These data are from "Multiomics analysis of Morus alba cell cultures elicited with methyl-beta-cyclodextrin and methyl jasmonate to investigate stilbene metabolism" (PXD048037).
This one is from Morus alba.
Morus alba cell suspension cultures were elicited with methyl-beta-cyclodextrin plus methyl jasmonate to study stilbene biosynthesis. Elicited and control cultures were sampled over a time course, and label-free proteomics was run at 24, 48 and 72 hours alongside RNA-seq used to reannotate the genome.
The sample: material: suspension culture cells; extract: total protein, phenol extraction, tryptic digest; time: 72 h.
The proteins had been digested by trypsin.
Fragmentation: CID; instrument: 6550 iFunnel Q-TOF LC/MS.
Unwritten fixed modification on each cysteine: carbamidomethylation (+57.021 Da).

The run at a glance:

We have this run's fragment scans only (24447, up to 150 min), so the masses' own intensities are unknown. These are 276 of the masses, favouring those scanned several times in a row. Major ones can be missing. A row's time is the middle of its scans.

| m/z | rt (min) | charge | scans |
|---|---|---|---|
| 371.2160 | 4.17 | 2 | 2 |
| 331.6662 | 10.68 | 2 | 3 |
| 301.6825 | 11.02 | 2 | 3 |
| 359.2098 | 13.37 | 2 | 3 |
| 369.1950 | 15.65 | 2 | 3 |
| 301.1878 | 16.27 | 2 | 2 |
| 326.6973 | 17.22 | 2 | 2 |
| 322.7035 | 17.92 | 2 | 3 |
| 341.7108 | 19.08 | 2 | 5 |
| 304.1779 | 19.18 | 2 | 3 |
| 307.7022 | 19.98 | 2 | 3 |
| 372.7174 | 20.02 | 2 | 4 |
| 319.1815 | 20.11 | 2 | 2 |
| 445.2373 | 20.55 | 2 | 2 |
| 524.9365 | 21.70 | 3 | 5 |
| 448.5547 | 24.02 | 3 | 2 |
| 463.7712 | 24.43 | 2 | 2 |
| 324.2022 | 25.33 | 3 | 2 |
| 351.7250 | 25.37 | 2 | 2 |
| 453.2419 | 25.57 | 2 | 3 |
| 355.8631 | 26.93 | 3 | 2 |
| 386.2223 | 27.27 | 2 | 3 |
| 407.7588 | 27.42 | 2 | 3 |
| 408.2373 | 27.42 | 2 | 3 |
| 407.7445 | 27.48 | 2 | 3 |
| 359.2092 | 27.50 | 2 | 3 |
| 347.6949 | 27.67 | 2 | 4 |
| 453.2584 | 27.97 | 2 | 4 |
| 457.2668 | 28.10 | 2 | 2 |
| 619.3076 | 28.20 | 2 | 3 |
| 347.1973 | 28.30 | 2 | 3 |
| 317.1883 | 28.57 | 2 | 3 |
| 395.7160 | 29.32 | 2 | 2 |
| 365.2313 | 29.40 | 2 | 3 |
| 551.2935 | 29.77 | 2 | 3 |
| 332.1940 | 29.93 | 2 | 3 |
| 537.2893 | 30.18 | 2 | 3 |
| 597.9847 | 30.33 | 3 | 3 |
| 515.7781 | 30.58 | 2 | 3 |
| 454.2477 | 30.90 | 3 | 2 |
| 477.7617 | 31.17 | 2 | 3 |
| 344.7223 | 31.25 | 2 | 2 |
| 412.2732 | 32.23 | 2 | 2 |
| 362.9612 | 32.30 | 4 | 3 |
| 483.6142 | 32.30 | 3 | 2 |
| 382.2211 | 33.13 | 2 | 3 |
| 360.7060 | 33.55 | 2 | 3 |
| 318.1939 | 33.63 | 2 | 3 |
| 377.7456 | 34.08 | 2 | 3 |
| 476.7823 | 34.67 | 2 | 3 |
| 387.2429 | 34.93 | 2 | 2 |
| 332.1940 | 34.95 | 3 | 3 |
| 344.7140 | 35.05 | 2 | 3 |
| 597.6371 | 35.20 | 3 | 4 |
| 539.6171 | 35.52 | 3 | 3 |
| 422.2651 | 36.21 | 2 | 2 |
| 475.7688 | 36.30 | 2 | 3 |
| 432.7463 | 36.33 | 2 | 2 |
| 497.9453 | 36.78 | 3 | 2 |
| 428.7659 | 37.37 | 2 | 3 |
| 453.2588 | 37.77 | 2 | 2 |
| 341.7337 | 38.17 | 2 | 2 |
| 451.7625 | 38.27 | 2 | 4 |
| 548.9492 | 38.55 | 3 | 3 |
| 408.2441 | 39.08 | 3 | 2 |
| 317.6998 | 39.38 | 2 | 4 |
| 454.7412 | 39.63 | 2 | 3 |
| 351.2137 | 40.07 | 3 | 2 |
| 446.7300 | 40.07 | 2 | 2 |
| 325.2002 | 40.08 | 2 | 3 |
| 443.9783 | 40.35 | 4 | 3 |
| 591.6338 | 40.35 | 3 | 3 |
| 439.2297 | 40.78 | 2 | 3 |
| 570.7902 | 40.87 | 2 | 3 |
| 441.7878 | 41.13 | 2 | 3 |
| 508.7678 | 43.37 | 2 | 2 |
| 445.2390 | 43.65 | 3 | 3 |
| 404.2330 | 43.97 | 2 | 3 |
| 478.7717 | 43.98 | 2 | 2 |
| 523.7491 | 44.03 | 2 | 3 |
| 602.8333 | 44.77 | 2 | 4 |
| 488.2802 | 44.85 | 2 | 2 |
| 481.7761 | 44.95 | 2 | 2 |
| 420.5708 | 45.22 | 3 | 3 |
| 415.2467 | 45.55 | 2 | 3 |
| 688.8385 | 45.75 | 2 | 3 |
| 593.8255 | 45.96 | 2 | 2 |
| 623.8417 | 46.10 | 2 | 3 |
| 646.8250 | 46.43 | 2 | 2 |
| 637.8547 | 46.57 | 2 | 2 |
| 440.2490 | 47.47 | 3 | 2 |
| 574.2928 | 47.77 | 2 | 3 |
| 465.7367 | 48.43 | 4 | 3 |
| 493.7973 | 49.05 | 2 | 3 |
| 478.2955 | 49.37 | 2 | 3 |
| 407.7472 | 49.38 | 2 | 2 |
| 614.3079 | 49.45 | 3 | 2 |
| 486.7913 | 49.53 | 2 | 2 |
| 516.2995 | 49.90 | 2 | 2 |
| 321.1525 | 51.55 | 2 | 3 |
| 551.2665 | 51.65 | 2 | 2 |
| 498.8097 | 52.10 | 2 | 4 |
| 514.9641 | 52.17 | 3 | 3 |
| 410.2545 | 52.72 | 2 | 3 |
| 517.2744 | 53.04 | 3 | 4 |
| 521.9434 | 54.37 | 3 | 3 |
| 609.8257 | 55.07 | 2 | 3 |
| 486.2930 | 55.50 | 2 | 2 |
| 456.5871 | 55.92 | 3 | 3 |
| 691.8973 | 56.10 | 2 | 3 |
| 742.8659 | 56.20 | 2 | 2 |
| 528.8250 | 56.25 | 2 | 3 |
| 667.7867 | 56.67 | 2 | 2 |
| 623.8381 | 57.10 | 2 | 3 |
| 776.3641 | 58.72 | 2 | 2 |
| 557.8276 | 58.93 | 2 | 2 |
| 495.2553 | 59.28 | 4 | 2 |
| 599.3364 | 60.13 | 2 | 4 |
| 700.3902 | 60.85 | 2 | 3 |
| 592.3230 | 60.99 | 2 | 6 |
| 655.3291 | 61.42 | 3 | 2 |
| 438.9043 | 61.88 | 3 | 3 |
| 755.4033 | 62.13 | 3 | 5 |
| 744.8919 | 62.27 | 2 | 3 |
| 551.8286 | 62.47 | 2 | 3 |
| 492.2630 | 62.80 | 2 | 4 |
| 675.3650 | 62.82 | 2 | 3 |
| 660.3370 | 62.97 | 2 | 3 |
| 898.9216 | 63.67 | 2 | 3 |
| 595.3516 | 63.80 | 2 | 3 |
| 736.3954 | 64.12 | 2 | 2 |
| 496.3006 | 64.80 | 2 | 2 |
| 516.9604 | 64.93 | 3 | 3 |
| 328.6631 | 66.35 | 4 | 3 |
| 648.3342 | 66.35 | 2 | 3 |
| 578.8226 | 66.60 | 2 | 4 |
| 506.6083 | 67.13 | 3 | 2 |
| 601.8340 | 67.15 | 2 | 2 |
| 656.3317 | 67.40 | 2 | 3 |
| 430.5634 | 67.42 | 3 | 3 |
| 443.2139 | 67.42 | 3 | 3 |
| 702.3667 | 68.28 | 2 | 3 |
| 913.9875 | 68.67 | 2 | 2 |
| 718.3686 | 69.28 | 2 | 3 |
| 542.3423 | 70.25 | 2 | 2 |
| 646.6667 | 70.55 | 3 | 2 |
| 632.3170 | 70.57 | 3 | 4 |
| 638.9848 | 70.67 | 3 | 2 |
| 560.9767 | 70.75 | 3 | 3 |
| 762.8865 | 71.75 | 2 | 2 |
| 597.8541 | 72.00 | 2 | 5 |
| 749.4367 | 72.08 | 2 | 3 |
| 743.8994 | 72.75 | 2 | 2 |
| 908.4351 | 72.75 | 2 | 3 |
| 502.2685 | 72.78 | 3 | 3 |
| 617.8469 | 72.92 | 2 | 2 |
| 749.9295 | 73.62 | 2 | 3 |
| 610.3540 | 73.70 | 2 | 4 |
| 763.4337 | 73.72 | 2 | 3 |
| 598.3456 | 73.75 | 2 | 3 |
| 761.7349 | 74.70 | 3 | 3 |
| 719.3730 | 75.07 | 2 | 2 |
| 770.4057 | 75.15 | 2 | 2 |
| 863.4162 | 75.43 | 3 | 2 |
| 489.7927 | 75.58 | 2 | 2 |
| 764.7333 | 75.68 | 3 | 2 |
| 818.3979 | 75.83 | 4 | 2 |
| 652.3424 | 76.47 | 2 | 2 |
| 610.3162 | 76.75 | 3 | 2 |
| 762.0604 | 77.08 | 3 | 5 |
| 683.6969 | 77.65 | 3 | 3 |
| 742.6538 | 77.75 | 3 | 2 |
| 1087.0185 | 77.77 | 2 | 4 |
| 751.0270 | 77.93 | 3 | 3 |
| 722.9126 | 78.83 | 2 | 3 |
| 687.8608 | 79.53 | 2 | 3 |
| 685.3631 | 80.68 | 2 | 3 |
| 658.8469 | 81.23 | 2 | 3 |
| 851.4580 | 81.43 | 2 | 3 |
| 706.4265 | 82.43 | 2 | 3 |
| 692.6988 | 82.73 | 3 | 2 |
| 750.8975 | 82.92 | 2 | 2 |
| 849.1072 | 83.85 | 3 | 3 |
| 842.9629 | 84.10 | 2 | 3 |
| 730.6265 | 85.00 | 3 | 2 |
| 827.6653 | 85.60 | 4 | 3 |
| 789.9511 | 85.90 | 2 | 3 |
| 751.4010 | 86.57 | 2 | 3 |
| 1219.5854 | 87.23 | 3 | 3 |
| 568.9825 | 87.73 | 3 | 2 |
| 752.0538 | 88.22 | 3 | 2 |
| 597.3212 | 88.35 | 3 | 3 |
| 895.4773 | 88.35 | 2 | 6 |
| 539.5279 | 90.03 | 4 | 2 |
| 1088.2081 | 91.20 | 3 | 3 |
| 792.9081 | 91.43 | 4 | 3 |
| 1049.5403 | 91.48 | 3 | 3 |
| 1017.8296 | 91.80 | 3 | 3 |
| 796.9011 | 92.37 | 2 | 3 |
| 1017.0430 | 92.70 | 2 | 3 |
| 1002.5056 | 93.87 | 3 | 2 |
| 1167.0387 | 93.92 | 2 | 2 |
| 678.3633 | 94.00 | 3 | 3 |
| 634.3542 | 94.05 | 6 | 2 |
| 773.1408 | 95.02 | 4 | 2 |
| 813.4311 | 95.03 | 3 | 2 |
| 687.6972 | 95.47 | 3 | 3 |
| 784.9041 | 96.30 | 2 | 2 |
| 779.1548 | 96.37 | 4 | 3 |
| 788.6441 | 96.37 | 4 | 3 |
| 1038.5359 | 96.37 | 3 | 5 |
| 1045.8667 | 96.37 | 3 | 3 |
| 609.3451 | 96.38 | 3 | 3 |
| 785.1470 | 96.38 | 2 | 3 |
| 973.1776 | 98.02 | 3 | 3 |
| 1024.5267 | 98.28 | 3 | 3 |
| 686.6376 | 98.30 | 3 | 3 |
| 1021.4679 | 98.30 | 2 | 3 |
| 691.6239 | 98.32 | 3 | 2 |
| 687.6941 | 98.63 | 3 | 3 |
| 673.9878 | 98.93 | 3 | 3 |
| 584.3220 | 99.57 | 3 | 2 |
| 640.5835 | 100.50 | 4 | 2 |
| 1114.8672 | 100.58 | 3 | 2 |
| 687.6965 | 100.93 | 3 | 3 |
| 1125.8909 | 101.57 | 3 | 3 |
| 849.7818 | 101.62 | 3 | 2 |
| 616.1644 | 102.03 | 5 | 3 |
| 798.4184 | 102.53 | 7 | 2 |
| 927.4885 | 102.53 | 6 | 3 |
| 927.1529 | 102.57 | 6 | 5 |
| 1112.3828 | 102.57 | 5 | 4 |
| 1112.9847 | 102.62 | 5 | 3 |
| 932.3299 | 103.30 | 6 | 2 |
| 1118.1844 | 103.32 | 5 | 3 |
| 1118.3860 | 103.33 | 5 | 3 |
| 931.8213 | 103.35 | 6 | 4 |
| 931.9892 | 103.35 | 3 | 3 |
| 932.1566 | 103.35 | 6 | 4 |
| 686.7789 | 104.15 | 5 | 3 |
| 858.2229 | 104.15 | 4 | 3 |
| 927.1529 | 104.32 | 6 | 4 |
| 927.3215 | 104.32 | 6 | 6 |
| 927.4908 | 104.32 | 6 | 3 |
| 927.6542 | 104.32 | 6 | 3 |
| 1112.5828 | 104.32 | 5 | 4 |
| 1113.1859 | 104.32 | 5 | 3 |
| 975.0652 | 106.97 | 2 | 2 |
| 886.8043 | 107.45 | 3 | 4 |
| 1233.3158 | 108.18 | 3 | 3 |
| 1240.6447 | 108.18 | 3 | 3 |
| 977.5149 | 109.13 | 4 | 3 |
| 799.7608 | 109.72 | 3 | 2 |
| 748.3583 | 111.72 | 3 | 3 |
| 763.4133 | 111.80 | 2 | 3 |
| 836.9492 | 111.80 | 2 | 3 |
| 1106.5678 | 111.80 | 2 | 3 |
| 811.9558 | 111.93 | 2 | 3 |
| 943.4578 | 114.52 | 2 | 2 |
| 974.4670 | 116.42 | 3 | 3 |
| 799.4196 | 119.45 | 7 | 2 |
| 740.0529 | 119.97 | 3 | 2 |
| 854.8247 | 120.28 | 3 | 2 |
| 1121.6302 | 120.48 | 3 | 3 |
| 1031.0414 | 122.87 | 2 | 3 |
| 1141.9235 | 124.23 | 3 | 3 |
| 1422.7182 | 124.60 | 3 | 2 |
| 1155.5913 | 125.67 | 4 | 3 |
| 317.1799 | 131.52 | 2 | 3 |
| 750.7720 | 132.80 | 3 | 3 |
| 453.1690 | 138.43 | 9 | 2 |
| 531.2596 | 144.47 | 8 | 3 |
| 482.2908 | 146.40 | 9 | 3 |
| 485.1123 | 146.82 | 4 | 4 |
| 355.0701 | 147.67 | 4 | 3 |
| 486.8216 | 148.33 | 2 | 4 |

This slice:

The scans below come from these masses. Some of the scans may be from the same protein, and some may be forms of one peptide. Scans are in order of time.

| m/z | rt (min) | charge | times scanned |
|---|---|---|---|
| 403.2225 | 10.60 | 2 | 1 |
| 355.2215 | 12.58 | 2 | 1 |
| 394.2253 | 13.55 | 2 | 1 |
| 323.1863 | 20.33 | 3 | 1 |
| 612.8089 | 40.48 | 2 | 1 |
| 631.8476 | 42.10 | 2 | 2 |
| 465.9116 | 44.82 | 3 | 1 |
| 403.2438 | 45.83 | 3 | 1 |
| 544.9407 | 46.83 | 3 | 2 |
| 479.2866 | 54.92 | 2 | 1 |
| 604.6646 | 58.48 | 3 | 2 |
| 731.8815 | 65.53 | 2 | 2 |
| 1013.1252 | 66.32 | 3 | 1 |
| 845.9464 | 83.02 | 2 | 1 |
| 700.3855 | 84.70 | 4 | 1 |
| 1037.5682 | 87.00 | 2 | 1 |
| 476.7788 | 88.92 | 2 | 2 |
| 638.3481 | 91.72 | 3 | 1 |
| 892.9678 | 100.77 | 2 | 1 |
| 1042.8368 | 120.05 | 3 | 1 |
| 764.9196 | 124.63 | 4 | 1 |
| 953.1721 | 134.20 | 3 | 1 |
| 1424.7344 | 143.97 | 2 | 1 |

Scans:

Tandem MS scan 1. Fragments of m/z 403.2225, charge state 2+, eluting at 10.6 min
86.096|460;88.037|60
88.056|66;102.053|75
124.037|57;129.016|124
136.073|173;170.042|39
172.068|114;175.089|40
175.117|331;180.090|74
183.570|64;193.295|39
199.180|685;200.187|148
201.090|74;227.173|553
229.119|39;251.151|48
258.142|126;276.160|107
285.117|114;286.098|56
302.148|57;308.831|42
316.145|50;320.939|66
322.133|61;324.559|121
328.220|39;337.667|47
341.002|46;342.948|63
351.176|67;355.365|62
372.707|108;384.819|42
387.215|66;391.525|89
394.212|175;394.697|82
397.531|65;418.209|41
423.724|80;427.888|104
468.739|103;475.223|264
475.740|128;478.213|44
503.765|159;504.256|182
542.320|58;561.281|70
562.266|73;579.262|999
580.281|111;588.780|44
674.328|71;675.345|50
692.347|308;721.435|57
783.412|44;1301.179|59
Proposed sequence: ILTSDEK
Reliability: likely, 80%
Other candidates: nothing close
From: Succinate--CoA ligase [ADP-forming] subunit beta, mitochondrial (L484_005931, W9R0G6, Morus notabilis), if the peptide is right
Annotated peaks: 579.26 (y5); 199.18 (a2); 227.17 (b2); 86.10 (L/I immonium); 692.35 (y6); 394.21 (p-H2O(2+)); 258.14 (y2-H2O); 276.16 (y2); 102.05 (E immonium); 674.33 (y6-H2O); 337.67 (y6-H2O(2+)); 478.21 (y4); 328.22 (b3)

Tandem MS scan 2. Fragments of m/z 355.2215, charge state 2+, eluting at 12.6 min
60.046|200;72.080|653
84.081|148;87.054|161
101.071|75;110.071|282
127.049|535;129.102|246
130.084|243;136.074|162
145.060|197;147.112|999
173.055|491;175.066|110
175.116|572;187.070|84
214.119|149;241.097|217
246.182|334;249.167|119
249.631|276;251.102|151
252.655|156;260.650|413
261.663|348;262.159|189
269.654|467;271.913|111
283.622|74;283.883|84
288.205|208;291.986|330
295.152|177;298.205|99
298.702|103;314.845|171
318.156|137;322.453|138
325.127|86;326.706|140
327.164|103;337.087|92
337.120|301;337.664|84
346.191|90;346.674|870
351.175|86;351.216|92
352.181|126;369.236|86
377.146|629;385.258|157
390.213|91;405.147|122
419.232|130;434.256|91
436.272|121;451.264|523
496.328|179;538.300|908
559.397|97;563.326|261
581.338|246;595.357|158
Proposed sequence: GGVHIVK
Reliability: near certain, 99%
Other candidates: nothing close
From: Succinate--CoA ligase [ADP-forming] subunit beta, mitochondrial (L484_005931, W9R0G6, Morus notabilis)
Annotated peaks: 147.11 (y1); 72.08 (V immonium); 246.18 (y2); 110.07 (H immonium); 563.33 (b6); 129.10 (y1-H2O); 130.08 (y1-NH3); 496.33 (y4); 87.05 (a2); 214.12 (b3); 84.08 (K-NH3 immonium); 326.71 (y6(2+)); 298.21 (y5(2+)); 351.18 (b4)

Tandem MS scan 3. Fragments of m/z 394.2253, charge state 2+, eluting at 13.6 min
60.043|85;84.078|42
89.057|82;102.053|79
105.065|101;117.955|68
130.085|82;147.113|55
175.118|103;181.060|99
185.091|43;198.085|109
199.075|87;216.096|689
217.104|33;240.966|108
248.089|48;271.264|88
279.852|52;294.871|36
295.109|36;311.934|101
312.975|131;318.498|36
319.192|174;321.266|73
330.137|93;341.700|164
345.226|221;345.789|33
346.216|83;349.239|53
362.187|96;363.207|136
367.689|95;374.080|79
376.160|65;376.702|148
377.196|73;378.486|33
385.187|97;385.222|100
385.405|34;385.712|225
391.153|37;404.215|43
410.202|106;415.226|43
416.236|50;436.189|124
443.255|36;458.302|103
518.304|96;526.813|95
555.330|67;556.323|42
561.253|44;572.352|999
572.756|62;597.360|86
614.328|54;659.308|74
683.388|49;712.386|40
Proposed sequence: SQNLAVR
Reliability: likely, 80%
Other candidates: nothing close
From: Expansin-like A1 (L484_014354, W9RTP1, Morus notabilis), if the peptide is right
Annotated peaks: 572.35 (y5); 216.10 (b2); 385.71 (p-NH3(2+)); 345.23 (y3); 198.09 (b2-H2O); 175.12 (y1); 458.30 (y4); 385.22 (p-H2O(2+)); 330.14 (b3); 199.08 (b2-NH3); 60.04 (a1); 555.33 (y5-NH3); 683.39 (y6-NH3)

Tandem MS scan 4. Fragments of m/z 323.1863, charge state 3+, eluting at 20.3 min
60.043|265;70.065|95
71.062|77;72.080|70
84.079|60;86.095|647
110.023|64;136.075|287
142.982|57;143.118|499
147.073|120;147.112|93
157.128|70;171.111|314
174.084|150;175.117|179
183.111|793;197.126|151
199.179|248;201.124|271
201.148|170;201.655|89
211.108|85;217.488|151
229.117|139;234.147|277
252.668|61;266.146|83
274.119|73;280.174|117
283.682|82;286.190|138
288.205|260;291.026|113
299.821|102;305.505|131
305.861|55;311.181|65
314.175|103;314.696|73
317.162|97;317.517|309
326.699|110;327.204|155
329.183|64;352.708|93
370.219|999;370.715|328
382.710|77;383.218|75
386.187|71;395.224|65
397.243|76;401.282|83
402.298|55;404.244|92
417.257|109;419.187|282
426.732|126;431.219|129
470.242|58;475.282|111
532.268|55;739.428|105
Proposed sequence: SLVDFAVSK with an M+2 precursor
Reliability: toss-up, 45%
Other candidates: nothing close
From: Momilactone A synthase (L484_018863, W9S0C3, Morus notabilis), if the peptide is right
Annotated peaks: 183.11 (b2-H2O); 86.10 (L/I immonium); 234.15 (y2); 201.12 (b2); 60.04 (a1); 147.11 (y1); 404.24 (y4); 383.22 (y7(2+)); 72.08 (V immonium)

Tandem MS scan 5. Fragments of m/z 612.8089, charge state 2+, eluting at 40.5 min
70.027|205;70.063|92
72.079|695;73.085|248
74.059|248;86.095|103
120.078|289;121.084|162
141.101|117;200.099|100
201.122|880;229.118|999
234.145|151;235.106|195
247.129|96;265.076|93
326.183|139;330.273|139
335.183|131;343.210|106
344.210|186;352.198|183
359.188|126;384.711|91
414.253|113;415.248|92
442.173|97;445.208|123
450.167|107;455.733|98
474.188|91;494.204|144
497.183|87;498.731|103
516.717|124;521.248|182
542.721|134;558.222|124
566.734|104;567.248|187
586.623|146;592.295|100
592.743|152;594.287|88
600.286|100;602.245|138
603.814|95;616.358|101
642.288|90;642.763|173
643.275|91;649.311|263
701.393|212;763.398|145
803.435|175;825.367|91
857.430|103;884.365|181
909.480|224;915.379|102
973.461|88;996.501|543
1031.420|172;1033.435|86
Proposed sequence: VESFIQDATSK
Reliability: near certain, 99%
Other candidates: nothing close
From: Succinate-semialdehyde dehydrogenase, mitochondrial (L484_019240, W9QR14, Morus notabilis)
Annotated peaks: 229.12 (b2); 201.12 (a2); 72.08 (V immonium); 996.50 (y9); 649.31 (y6); 74.06 (T immonium); 909.48 (y8); 521.25 (y5); 234.15 (y2); 445.21 (b4-H2O); 86.10 (L/I immonium); 603.81 (p-H2O(2+)); 973.46 (b9-H2O)

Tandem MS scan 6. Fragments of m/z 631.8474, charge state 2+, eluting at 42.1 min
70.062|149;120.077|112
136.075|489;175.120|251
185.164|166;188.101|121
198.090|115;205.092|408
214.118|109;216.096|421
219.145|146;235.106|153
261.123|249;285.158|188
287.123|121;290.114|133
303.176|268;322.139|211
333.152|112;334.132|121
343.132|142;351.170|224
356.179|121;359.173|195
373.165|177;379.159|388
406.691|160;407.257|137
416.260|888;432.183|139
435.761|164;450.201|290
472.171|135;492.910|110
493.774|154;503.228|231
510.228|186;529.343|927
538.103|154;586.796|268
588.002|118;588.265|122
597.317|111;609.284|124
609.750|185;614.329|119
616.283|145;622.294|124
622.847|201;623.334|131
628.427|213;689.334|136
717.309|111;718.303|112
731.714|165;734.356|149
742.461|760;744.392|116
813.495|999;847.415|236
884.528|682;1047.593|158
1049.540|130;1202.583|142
Proposed sequence: AGSYAANVIIQR
Reliability: near certain, 99%
Other candidates: nothing close
From: Adenosine kinase (L484_013051, W9SI26, Morus notabilis)
Annotated peaks: 813.50 (y7); 529.34 (y4); 416.26 (y3); 742.46 (y6); 884.53 (y8); 136.08 (Y immonium); 216.10 (b3); 379.16 (b4); 450.20 (b5); 303.18 (y2); 175.12 (y1); 847.42 (b9); 503.23 (b6-H2O); 628.43 (y5); 322.14 (int(SYA)); 622.85 (p-H2O(2+)); 285.16 (int(ANV)); 1047.59 (y9); 235.11 (int(YA)); 734.36 (b8); 432.18 (b5-H2O); 407.26 (y7(2+)); 623.33 (p-NH3(2+)); 188.10 (a3); 198.09 (b3-H2O); 717.31 (b8-NH3); 214.12 (int(NV))

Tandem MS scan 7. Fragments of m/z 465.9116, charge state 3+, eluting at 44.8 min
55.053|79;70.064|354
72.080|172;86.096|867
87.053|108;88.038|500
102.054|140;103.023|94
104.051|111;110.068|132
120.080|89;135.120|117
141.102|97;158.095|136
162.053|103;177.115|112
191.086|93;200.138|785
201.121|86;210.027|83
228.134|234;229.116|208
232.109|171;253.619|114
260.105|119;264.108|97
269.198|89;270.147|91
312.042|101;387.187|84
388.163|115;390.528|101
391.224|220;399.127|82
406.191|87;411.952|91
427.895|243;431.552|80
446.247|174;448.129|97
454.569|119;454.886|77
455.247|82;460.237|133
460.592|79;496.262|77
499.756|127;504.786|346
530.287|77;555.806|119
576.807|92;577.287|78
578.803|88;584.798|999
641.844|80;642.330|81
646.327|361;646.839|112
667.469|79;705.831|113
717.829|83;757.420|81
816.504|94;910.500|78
Proposed sequence: NLCVELGQHGIR
Reliability: likely, 70%
Other candidates: nothing close
From: Momilactone A synthase (L484_018863, W9S0C3, Morus notabilis), if the peptide is right
Annotated peaks: 584.80 (y10(2+)); 86.10 (L/I immonium); 200.14 (a2); 504.79 (y9(2+)); 427.90 (y11(3+)); 228.13 (b2); 446.25 (y8-H2O(2+)); 72.08 (V immonium); 102.05 (E immonium); 158.10 (y1-NH3); 460.24 (p-NH3(3+)); 388.16 (b3); 455.25 (y8(2+)); 496.26 (y9-NH3(2+))

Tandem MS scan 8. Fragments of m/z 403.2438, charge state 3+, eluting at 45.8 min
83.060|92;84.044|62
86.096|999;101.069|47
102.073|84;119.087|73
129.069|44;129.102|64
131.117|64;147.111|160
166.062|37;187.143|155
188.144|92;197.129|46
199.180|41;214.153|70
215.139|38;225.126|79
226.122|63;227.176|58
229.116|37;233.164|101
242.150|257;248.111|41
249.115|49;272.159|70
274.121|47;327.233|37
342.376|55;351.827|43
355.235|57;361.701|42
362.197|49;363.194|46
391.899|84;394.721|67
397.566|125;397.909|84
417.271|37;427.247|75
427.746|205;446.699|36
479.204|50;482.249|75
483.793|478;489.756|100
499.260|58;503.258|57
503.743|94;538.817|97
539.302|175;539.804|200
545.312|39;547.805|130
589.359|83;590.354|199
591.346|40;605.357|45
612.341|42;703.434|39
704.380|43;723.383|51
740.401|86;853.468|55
Proposed sequence: LQILQIHTNK
Reliability: near certain, 99%
Other candidates: nothing close
From: Vesicle-fusing ATPase (L484_014510, W9S6Y9, Morus notabilis)
Annotated peaks: 86.10 (L/I immonium); 483.79 (y8(2+)); 242.15 (b2); 539.80 (y9-NH3(2+) 13C); 539.30 (y9-NH3(2+)); 147.11 (y1); 397.57 (p-NH3(3+)); 538.82 (y9-H2O(2+)); 740.40 (y6); 225.13 (b2-NH3); 427.25 (y7(2+)); 214.15 (a2); 129.10 (y1-H2O); 84.04 (Q-NH3 immonium); 499.26 (y4); 227.18 (int(IL)); 355.24 (b3); 723.38 (y6-NH3); 362.20 (y3); 101.07 (Q immonium); 612.34 (y5); 361.70 (y6-H2O(2+)); 199.18 (int(IL-CO)); 327.23 (a3)

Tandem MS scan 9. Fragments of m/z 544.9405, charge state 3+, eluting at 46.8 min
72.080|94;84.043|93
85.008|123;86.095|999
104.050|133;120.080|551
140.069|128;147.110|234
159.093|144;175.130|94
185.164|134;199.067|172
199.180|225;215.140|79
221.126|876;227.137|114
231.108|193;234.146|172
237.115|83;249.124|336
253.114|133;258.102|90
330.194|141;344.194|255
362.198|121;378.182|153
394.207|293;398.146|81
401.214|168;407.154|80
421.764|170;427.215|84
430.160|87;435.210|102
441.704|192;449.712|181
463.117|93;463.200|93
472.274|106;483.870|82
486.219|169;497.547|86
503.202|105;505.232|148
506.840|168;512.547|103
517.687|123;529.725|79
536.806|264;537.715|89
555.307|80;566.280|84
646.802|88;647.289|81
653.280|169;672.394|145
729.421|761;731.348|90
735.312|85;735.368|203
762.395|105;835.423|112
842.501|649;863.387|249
Proposed sequence: LNIHEYQGAELMSK
Reliability: very likely, 90%
Other candidates: nothing close
From: Succinate--CoA ligase [ADP-forming] subunit beta, mitochondrial (L484_005931, W9R0G6, Morus notabilis)
Annotated peaks: 86.10 (L/I immonium); 147.11 (y1); 735.37 (y7); 234.15 (y2); 505.23 (b9-NH3(2+)); 104.05 (M immonium); 84.04 (E-H2O immonium); 646.80 (y11(2+))

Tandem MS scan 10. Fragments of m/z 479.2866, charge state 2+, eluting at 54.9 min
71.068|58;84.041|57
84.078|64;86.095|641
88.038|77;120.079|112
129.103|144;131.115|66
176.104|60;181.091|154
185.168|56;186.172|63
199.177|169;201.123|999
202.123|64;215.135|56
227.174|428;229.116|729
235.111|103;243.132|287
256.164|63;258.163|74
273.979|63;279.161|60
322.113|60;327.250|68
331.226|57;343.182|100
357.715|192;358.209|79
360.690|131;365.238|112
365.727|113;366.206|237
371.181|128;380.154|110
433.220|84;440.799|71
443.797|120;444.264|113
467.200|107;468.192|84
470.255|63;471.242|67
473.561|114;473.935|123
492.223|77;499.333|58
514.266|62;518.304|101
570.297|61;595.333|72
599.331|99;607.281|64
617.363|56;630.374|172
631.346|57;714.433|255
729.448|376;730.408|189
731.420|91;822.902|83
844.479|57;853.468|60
Proposed sequence: unassigned

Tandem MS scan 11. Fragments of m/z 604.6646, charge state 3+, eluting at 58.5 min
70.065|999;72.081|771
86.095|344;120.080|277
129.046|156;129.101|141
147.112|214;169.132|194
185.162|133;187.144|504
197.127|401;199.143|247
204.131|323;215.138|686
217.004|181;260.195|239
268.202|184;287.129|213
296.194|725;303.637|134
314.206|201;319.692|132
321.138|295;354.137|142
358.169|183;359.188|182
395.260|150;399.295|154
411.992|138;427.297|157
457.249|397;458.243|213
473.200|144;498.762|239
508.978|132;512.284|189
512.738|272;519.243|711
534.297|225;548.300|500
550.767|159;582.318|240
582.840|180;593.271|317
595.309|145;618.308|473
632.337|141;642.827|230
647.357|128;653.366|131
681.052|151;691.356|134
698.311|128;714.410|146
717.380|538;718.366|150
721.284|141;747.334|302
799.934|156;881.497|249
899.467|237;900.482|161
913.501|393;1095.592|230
Proposed sequence: ITVITQGADPVVVAEDGK
Reliability: near certain, 99%
Other candidates: nothing close
From: Adenosine kinase (L484_013051, W9SI26, Morus notabilis)
Annotated peaks: 70.07 (P immonium); 72.08 (V immonium); 296.19 (b3-H2O); 519.24 (y5); 215.14 (b2); 717.38 (y7); 187.14 (a2); 618.31 (y6); 197.13 (b2-H2O); 457.25 (y9(2+)); 913.50 (y9); 86.10 (L/I immonium); 204.13 (y2); 199.14 (int(VV)); 899.47 (b9); 1095.59 (b11); 642.83 (y13(2+)); 147.11 (y1); 314.21 (b3); 358.17 (int(TQGA)); 359.19 (y7(2+)); 427.30 (b4); 399.30 (a4); 129.10 (y1-H2O)

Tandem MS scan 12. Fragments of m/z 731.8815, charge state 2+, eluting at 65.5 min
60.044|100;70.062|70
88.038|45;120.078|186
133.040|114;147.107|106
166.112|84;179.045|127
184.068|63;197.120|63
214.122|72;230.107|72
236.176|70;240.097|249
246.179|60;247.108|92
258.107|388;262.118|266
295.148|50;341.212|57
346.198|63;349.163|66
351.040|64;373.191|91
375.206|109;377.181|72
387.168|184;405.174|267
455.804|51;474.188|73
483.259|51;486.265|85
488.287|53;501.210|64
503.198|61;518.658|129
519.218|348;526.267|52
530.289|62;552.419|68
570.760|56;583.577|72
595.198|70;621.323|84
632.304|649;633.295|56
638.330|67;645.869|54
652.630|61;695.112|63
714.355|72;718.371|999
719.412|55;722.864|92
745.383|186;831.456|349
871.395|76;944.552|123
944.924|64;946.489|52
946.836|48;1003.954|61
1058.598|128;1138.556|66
Proposed sequence: none found

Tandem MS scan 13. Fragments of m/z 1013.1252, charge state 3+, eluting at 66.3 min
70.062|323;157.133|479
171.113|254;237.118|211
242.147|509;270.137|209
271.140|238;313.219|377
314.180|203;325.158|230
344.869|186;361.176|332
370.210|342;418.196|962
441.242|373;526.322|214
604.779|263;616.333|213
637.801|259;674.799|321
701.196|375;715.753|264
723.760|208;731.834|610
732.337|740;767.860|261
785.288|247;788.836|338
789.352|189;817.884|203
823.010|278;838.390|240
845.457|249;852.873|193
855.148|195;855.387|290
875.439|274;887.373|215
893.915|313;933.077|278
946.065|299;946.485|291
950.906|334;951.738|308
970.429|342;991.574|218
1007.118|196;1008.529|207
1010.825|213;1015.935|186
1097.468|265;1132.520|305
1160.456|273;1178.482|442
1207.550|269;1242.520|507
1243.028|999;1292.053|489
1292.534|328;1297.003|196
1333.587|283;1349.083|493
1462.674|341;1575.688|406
Proposed sequence: LAGVNVQYYEDETAPTGTCAVCVVGGER with a sodium ion in place of a proton (+21.982 Da); the site is not settled
Reliability: very likely, 90%
Other candidates: nothing close
From: Adenosine kinase (L484_013051, W9SI26, Morus notabilis)
Annotated peaks: 1243.03 (y22(2+) 13C); 732.34 (y14(2+) 13C); 731.83 (y14(2+)); 242.15 (b3); 1242.52 (y22(2+)); 1349.08 (y24(2+)); 1292.05 (y23(2+)); 157.13 (a2); 1178.48 (y21(2+)); 1575.69 (b14); 441.24 (int(VNVQ)); 370.21 (int(GVNV)); 1462.67 (y14); 950.91 (y18(2+)); 361.18 (y3); 70.06 (P immonium); 674.80 (y13-NH3(2+)); 946.49 (y9); 875.44 (y8); 1207.55 (y11); 845.46 (b8); 271.14 (int(GVN)); 616.33 (y6); 1008.53 (b9); 817.88 (y16(2+)); 1007.12 (p-H2O(3+))

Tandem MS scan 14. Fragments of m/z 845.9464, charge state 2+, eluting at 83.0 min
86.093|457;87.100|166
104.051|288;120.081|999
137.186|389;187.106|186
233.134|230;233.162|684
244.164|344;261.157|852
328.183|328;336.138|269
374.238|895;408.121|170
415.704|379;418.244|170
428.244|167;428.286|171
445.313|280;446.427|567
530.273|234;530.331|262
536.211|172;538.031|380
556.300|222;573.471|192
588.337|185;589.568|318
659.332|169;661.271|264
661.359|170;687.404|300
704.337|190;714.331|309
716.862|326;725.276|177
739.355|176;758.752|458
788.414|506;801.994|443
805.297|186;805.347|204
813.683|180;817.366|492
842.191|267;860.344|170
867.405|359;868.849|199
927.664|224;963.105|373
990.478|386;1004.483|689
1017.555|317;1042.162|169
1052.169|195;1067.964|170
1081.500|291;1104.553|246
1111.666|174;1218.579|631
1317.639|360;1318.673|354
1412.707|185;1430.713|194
Proposed sequence: FILVDVSEEEIELR
Reliability: near certain, 99%
Other candidates: nothing close
From: 2-hydroxyacyl-CoA lyase (L484_027106, W9S901, Morus notabilis)
Annotated peaks: 120.08 (F immonium); 374.24 (b3); 261.16 (b2); 1004.48 (y8); 233.16 (a2); 1218.58 (y10); 788.41 (y6); 86.09 (L/I immonium); 1317.64 (y11); 328.18 (int(LVD)); 687.40 (b6); 530.33 (y4); 1430.71 (y12); 588.34 (b5); 1412.71 (y12-H2O); 659.33 (y11(2+))

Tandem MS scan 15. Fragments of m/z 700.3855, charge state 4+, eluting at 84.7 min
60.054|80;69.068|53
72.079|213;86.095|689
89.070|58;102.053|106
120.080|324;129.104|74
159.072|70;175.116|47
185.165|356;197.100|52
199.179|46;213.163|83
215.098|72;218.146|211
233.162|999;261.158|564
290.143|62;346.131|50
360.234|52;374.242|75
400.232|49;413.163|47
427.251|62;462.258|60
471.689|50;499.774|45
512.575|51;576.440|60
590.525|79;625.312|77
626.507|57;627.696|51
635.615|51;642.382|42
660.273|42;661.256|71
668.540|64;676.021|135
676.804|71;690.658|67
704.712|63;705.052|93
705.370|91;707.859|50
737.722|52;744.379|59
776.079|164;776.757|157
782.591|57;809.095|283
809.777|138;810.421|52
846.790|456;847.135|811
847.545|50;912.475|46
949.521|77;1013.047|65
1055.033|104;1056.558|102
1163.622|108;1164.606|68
Proposed sequence: FILVDVSEEEIELRKPELGIVGDAK
Reliability: very likely, 90%
Other candidates: nothing close
From: 2-hydroxyacyl-CoA lyase (L484_027106, W9S901, Morus notabilis)
Annotated peaks: 233.16 (a2); 86.10 (L/I immonium); 261.16 (b2); 846.79 (y23(3+)); 120.08 (F immonium); 809.10 (y22(3+)); 72.08 (V immonium); 218.15 (y2); 776.08 (y21(3+)); 1163.62 (y21(2+)); 1056.56 (y19(2+)); 705.05 (y19(3+) 13C); 949.52 (b16(2+)); 374.24 (b3); 1013.05 (y18(2+)); 704.71 (y19(3+)); 427.25 (int(LVDV)); 737.72 (y20(3+)); 499.77 (y10(2+))

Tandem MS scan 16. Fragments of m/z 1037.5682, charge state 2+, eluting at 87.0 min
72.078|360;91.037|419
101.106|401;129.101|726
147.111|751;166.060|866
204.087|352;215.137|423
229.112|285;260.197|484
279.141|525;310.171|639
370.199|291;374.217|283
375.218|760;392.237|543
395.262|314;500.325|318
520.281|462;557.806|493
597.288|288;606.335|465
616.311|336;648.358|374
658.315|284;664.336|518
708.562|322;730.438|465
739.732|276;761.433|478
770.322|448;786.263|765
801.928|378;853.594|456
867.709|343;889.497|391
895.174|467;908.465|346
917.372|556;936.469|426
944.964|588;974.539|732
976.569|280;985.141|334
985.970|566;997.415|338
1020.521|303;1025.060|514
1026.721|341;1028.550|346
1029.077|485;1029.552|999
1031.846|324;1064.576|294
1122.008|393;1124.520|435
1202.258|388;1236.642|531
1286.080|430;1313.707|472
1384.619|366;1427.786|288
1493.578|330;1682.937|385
Proposed sequence: (fo)-HILQQLQNNNIIELDLK
Reliability: very likely, 85%
Other candidates: nothing close
From: 40S ribosomal protein S19-1 (L484_021008, W9QIN8, Morus notabilis)
Annotated peaks: 166.06 (b1); 375.22 (y3); 147.11 (y1); 129.10 (y1-H2O); 392.24 (b3); 279.14 (b2); 664.34 (b11-NH3(2+)); 260.20 (y2); 761.43 (b6); 1313.71 (y11); 730.44 (y6); 520.28 (b4); 101.11 (K immonium); 889.50 (b7); 1682.94 (y14); 648.36 (b5); 1028.55 (p-H2O(2+)); 616.31 (b10(2+)); 374.22 (b3-H2O)

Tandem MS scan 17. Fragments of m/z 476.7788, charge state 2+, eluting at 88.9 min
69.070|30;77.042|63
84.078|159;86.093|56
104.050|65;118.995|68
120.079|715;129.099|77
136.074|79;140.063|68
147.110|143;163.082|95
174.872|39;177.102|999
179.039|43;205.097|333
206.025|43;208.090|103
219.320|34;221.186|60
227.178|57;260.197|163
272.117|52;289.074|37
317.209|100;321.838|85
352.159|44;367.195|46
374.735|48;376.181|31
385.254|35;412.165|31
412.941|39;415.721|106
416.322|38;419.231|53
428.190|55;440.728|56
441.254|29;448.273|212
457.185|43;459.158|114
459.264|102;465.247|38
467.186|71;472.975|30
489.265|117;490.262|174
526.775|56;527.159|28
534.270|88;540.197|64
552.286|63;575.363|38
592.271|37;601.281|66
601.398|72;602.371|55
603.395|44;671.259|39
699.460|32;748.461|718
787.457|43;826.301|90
Proposed sequence: GFFDLLIK
Reliability: near certain, 98%
Other candidates: nothing close
From: NADH-cytochrome b5 reductase (L484_005844, W9QFK6, Morus notabilis)
Annotated peaks: 177.10 (a2); 748.46 (y6); 120.08 (F immonium); 205.10 (b2); 448.27 (y7(2+)); 260.20 (y2); 601.40 (y5); 467.19 (b4); 374.74 (y6(2+)); 352.16 (b3)

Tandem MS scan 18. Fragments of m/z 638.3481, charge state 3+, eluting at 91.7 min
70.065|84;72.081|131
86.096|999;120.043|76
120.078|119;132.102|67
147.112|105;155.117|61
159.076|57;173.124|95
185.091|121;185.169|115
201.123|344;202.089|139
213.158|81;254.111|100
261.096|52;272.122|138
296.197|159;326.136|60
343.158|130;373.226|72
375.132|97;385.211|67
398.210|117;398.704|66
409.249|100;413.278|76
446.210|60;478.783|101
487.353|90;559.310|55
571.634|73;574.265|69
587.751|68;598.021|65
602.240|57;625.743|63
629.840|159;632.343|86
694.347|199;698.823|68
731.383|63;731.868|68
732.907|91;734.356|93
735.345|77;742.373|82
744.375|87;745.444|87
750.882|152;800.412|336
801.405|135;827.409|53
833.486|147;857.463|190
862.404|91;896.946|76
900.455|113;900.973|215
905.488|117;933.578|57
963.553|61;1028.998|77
Proposed sequence: LSLVNEMYFAITLDRK
Reliability: very likely, 90%
Other candidates: nothing close
From: Succinate--CoA ligase [ADP-forming] subunit beta, mitochondrial (L484_005931, W9R0G6, Morus notabilis)
Annotated peaks: 86.10 (L/I immonium); 201.12 (b2); 800.41 (y13(2+)); 296.20 (b3-H2O); 750.88 (y12(2+)); 72.08 (V immonium); 343.16 (int(VNE)); 120.08 (F immonium); 900.46 (y15(2+)); 147.11 (y1); 375.13 (int(NEM)); 173.12 (a2); 745.44 (y6); 632.34 (p-H2O(3+)); 742.37 (y12-NH3(2+)); 413.28 (b4); 571.63 (y14(3+)); 373.23 (y6(2+)); 963.55 (y8)

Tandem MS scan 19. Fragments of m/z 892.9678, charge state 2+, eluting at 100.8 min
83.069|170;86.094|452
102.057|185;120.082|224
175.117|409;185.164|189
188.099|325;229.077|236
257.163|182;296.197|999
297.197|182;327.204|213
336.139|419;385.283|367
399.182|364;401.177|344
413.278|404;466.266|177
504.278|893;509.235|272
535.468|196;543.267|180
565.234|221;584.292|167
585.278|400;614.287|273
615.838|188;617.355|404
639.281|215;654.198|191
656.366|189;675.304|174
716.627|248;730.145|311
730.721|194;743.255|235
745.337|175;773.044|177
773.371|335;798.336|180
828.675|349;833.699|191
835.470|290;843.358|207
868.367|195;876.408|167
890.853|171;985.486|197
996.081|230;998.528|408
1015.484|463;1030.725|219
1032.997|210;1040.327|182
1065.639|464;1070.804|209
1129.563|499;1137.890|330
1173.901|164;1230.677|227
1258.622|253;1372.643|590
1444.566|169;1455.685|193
Compared with scan 18, the neutral mass is about 128.10 Da lighter. Recurring here: that scan's b4. Shifted by that mass: scan 18's y6 to 617.36 (y5 here), y8 to 835.47 (y7 here).
Proposed sequence: LSLVNEMYFAITLDR
Reliability: near certain, 99%
Other candidates: nothing close
From: Succinate--CoA ligase [ADP-forming] subunit beta, mitochondrial (L484_005931, W9R0G6, Morus notabilis)
Annotated peaks: 296.20 (b3-H2O); 504.28 (y4); 1372.64 (y11); 1129.56 (y9); 86.09 (L/I immonium); 175.12 (y1); 998.53 (y8); 413.28 (b4); 617.36 (y5); 385.28 (a4); 835.47 (y7); 1258.62 (y10); 120.08 (F immonium); 327.20 (int(LVN)); 656.37 (b6)

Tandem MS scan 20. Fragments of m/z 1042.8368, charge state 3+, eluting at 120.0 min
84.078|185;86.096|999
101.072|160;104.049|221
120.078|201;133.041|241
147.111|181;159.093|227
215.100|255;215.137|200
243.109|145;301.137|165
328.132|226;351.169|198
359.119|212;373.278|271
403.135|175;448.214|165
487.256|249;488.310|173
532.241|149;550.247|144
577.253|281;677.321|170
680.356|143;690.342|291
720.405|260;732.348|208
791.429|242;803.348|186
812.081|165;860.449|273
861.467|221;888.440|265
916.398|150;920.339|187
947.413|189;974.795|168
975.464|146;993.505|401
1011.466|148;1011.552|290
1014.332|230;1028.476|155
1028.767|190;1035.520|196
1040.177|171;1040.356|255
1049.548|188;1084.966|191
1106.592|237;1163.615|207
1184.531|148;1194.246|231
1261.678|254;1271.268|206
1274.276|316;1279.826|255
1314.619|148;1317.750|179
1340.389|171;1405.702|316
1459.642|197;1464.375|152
Proposed sequence: ADLNYIGLDGEIGCMVNGAGLAMATMDIIK
Reliability: very likely, 90%
Other candidates: nothing close
From: Succinate--CoA ligase [ADP-forming] subunit beta, mitochondrial (L484_005931, W9R0G6, Morus notabilis)
Annotated peaks: 86.10 (L/I immonium); 993.51 (y9); 1405.70 (y14); 690.34 (b6); 577.25 (b5); 860.45 (b8); 373.28 (y3); 720.41 (y6); 791.43 (y7); 133.04 (C(cam) immonium); 1106.59 (y10); 104.05 (M immonium); 1163.62 (y11); 147.11 (y1); 488.31 (y4); 448.21 (int(NYIG)); 1314.62 (b13-NH3); 975.46 (b9); 243.11 (int(NGA))

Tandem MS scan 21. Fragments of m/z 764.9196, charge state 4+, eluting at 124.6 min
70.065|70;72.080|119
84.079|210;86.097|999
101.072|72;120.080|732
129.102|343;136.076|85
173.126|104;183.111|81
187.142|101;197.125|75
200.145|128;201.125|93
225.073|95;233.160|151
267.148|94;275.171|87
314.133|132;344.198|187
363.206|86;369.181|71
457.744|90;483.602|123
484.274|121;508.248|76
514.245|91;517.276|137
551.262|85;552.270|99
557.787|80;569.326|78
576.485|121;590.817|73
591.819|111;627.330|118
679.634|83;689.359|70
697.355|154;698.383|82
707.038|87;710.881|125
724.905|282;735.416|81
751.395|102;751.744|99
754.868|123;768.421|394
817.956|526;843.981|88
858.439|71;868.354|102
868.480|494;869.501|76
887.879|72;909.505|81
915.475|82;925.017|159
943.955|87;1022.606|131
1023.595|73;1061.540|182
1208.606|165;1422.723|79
Proposed sequence: AKYFYIAGFFLTVSPESILLVAEHAAAK
Reliability: very likely, 90%
Other candidates: nothing close
From: Adenosine kinase (L484_013051, W9SI26, Morus notabilis)
Annotated peaks: 86.10 (L/I immonium); 120.08 (F immonium); 817.96 (y16(2+)); 868.48 (y17(2+)); 768.42 (y15(2+)); 129.10 (y1-H2O); 724.91 (y14(2+)); 84.08 (K-NH3 immonium); 1061.54 (b9); 1208.61 (b10); 925.02 (y18(2+)); 697.36 (y7); 314.13 (int(SPE)); 1022.61 (y10); 483.60 (y14(3+)); 72.08 (V immonium); 201.13 (y2-NH3); 457.74 (b8(2+)); 363.21 (b3); 136.08 (Y immonium); 183.11 (b2-NH3); 909.51 (y9); 1422.72 (b12); 70.07 (P immonium)

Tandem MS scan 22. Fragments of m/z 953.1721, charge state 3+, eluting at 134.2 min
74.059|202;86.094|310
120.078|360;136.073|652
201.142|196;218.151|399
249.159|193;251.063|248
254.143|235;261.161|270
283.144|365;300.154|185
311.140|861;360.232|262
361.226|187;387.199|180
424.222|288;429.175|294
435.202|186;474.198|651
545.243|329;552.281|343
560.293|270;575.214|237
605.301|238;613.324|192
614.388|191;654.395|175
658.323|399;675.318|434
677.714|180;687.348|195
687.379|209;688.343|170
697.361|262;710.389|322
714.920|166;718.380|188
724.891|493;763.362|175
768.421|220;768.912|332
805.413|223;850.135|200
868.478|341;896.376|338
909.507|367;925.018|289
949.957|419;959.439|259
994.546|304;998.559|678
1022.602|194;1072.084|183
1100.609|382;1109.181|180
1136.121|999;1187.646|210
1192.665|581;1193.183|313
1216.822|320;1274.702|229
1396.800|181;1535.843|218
Compared with scan 21, this peptide measures about 199.15 Da lighter. The peaks in common include scan 21's y7, y9, y10, y15(2+), y17(2+) and y18(2+).
Proposed sequence: YFYIAGFFLTVSPESILLVAEHAAAK
Reliability: very likely, 90%
Other candidates: nothing close
From: Adenosine kinase (L484_013051, W9SI26, Morus notabilis)
Annotated peaks: 1136.12 (y22(2+)); 311.14 (b2); 998.56 (y19(2+)); 136.07 (Y immonium); 474.20 (b3); 1192.67 (y23(2+)); 218.15 (y2); 658.32 (b5); 1100.61 (y21(2+)); 909.51 (y9); 283.14 (a2); 120.08 (F immonium); 868.48 (y17(2+)); 86.09 (L/I immonium); 925.02 (y18(2+)); 424.22 (int(FYI)); 261.16 (int(FL)); 697.36 (y7); 768.42 (y15(2+)); 1535.84 (y15); 74.06 (y1(2+)); 1022.60 (y10); 300.15 (int(VAE)); 1072.08 (y20(2+))

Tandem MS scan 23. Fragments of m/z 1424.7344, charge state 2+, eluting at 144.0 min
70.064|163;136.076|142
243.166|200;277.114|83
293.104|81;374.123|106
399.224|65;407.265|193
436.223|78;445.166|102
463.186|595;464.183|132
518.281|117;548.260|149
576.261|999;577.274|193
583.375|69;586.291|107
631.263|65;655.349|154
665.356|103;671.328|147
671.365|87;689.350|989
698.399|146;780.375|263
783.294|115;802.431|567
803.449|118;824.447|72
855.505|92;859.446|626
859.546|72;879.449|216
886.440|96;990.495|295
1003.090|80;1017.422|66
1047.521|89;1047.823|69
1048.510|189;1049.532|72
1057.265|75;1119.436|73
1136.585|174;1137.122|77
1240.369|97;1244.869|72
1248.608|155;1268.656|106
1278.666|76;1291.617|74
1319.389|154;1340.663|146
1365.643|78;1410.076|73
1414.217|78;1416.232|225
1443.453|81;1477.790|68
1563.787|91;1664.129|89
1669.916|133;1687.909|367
Proposed sequence: (ac)-AYEGILLGMGNPLLDISAVVDEEFLK
Reliability: near certain, 99%
Other candidates: nothing close
From: Adenosine kinase (L484_013051, W9SI26, Morus notabilis)
Annotated peaks: 576.26 (b5); 689.35 (b6); 859.45 (b8); 463.19 (b4); 802.43 (b7); 1687.91 (y15); 990.50 (b9); 780.38 (y6); 1416.23 (p-NH3(2+)); 879.45 (y7); 243.17 (y2-NH3); 407.27 (y3); 1136.59 (y10); 70.06 (P immonium); 671.33 (b6-H2O); 136.08 (Y immonium); 1669.92 (y15-H2O); 665.36 (y5); 445.17 (b4-H2O); 1047.52 (b10); 277.11 (b2); 1137.12 (y21(2+)); 1049.53 (y9); 1477.79 (y13)

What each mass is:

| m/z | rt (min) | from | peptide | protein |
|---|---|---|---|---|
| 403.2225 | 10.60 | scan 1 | ILTSDEK (uncertain) | Succinate--CoA ligase [ADP-forming] subunit beta, mitochondrial (W9R0G6), if the peptide is right |
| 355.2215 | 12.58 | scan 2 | GGVHIVK | Succinate--CoA ligase [ADP-forming] subunit beta, mitochondrial (W9R0G6) |
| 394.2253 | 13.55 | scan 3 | SQNLAVR (uncertain) | Expansin-like A1 (W9RTP1), if the peptide is right |
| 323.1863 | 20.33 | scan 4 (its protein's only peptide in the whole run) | SLVDFAVSK with an M+2 precursor (only a guess) | Momilactone A synthase (W9S0C3), if the peptide is right (rests on one peptide) |
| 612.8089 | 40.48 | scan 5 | VESFIQDATSK | Succinate-semialdehyde dehydrogenase, mitochondrial (W9QR14) |
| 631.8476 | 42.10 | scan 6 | AGSYAANVIIQR | Adenosine kinase (W9SI26) |
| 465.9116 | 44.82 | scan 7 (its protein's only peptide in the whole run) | NLCVELGQHGIR (uncertain) | Momilactone A synthase (W9S0C3), if the peptide is right (rests on one peptide) |
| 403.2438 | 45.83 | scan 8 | LQILQIHTNK | Vesicle-fusing ATPase (W9S6Y9) |
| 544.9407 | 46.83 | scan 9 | LNIHEYQGAELMSK | Succinate--CoA ligase [ADP-forming] subunit beta, mitochondrial (W9R0G6) |
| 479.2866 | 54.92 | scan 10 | unknown | - |
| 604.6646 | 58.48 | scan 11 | ITVITQGADPVVVAEDGK | Adenosine kinase (W9SI26) |
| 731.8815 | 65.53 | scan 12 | unknown | - |
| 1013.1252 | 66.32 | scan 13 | LAGVNVQYYEDETAPTGTCAVCVVGGER with a sodium ion in place of a proton (+21.982 Da) (unlocalised) | Adenosine kinase (W9SI26) |
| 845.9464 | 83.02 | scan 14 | FILVDVSEEEIELR | 2-hydroxyacyl-CoA lyase (W9S901) |
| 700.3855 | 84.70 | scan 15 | FILVDVSEEEIELRKPELGIVGDAK | 2-hydroxyacyl-CoA lyase (W9S901) |
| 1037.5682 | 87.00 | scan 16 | (fo)-HILQQLQNNNIIELDLK | 40S ribosomal protein S19-1 (W9QIN8) |
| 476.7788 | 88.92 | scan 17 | GFFDLLIK | NADH-cytochrome b5 reductase (W9QFK6) |
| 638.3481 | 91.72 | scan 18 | LSLVNEMYFAITLDRK | Succinate--CoA ligase [ADP-forming] subunit beta, mitochondrial (W9R0G6) |
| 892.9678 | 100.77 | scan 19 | LSLVNEMYFAITLDR | Succinate--CoA ligase [ADP-forming] subunit beta, mitochondrial (W9R0G6) |
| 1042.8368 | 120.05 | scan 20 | ADLNYIGLDGEIGCMVNGAGLAMATMDIIK | Succinate--CoA ligase [ADP-forming] subunit beta, mitochondrial (W9R0G6) |
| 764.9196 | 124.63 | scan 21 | AKYFYIAGFFLTVSPESILLVAEHAAAK | Adenosine kinase (W9SI26) |
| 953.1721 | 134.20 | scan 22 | YFYIAGFFLTVSPESILLVAEHAAAK | Adenosine kinase (W9SI26) |
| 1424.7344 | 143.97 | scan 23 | (ac)-AYEGILLGMGNPLLDISAVVDEEFLK | Adenosine kinase (W9SI26) |

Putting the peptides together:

- Scans 2, 9, 18, 19 and 20: 5 peptides of Succinate--CoA ligase [ADP-forming] subunit beta, mitochondrial (L484_005931, W9R0G6, Morus notabilis). These scans cover residues 28-41, 94-100, 137-152 and 283-312 of its 422 residues. Scan 1 may belong here too.
- Scans 6, 11, 13, 21, 22 and 23: 6 peptides of Adenosine kinase (L484_013051, W9SI26, Morus notabilis). These scans cover residues 2-27, 102-129, 158-185, 257-274 and 318-329 of its 341 residues.
- Scans 14 and 15: 2 peptides of 2-hydroxyacyl-CoA lyase (L484_027106, W9S901, Morus notabilis). These scans cover residues 305-329 of its 573 residues.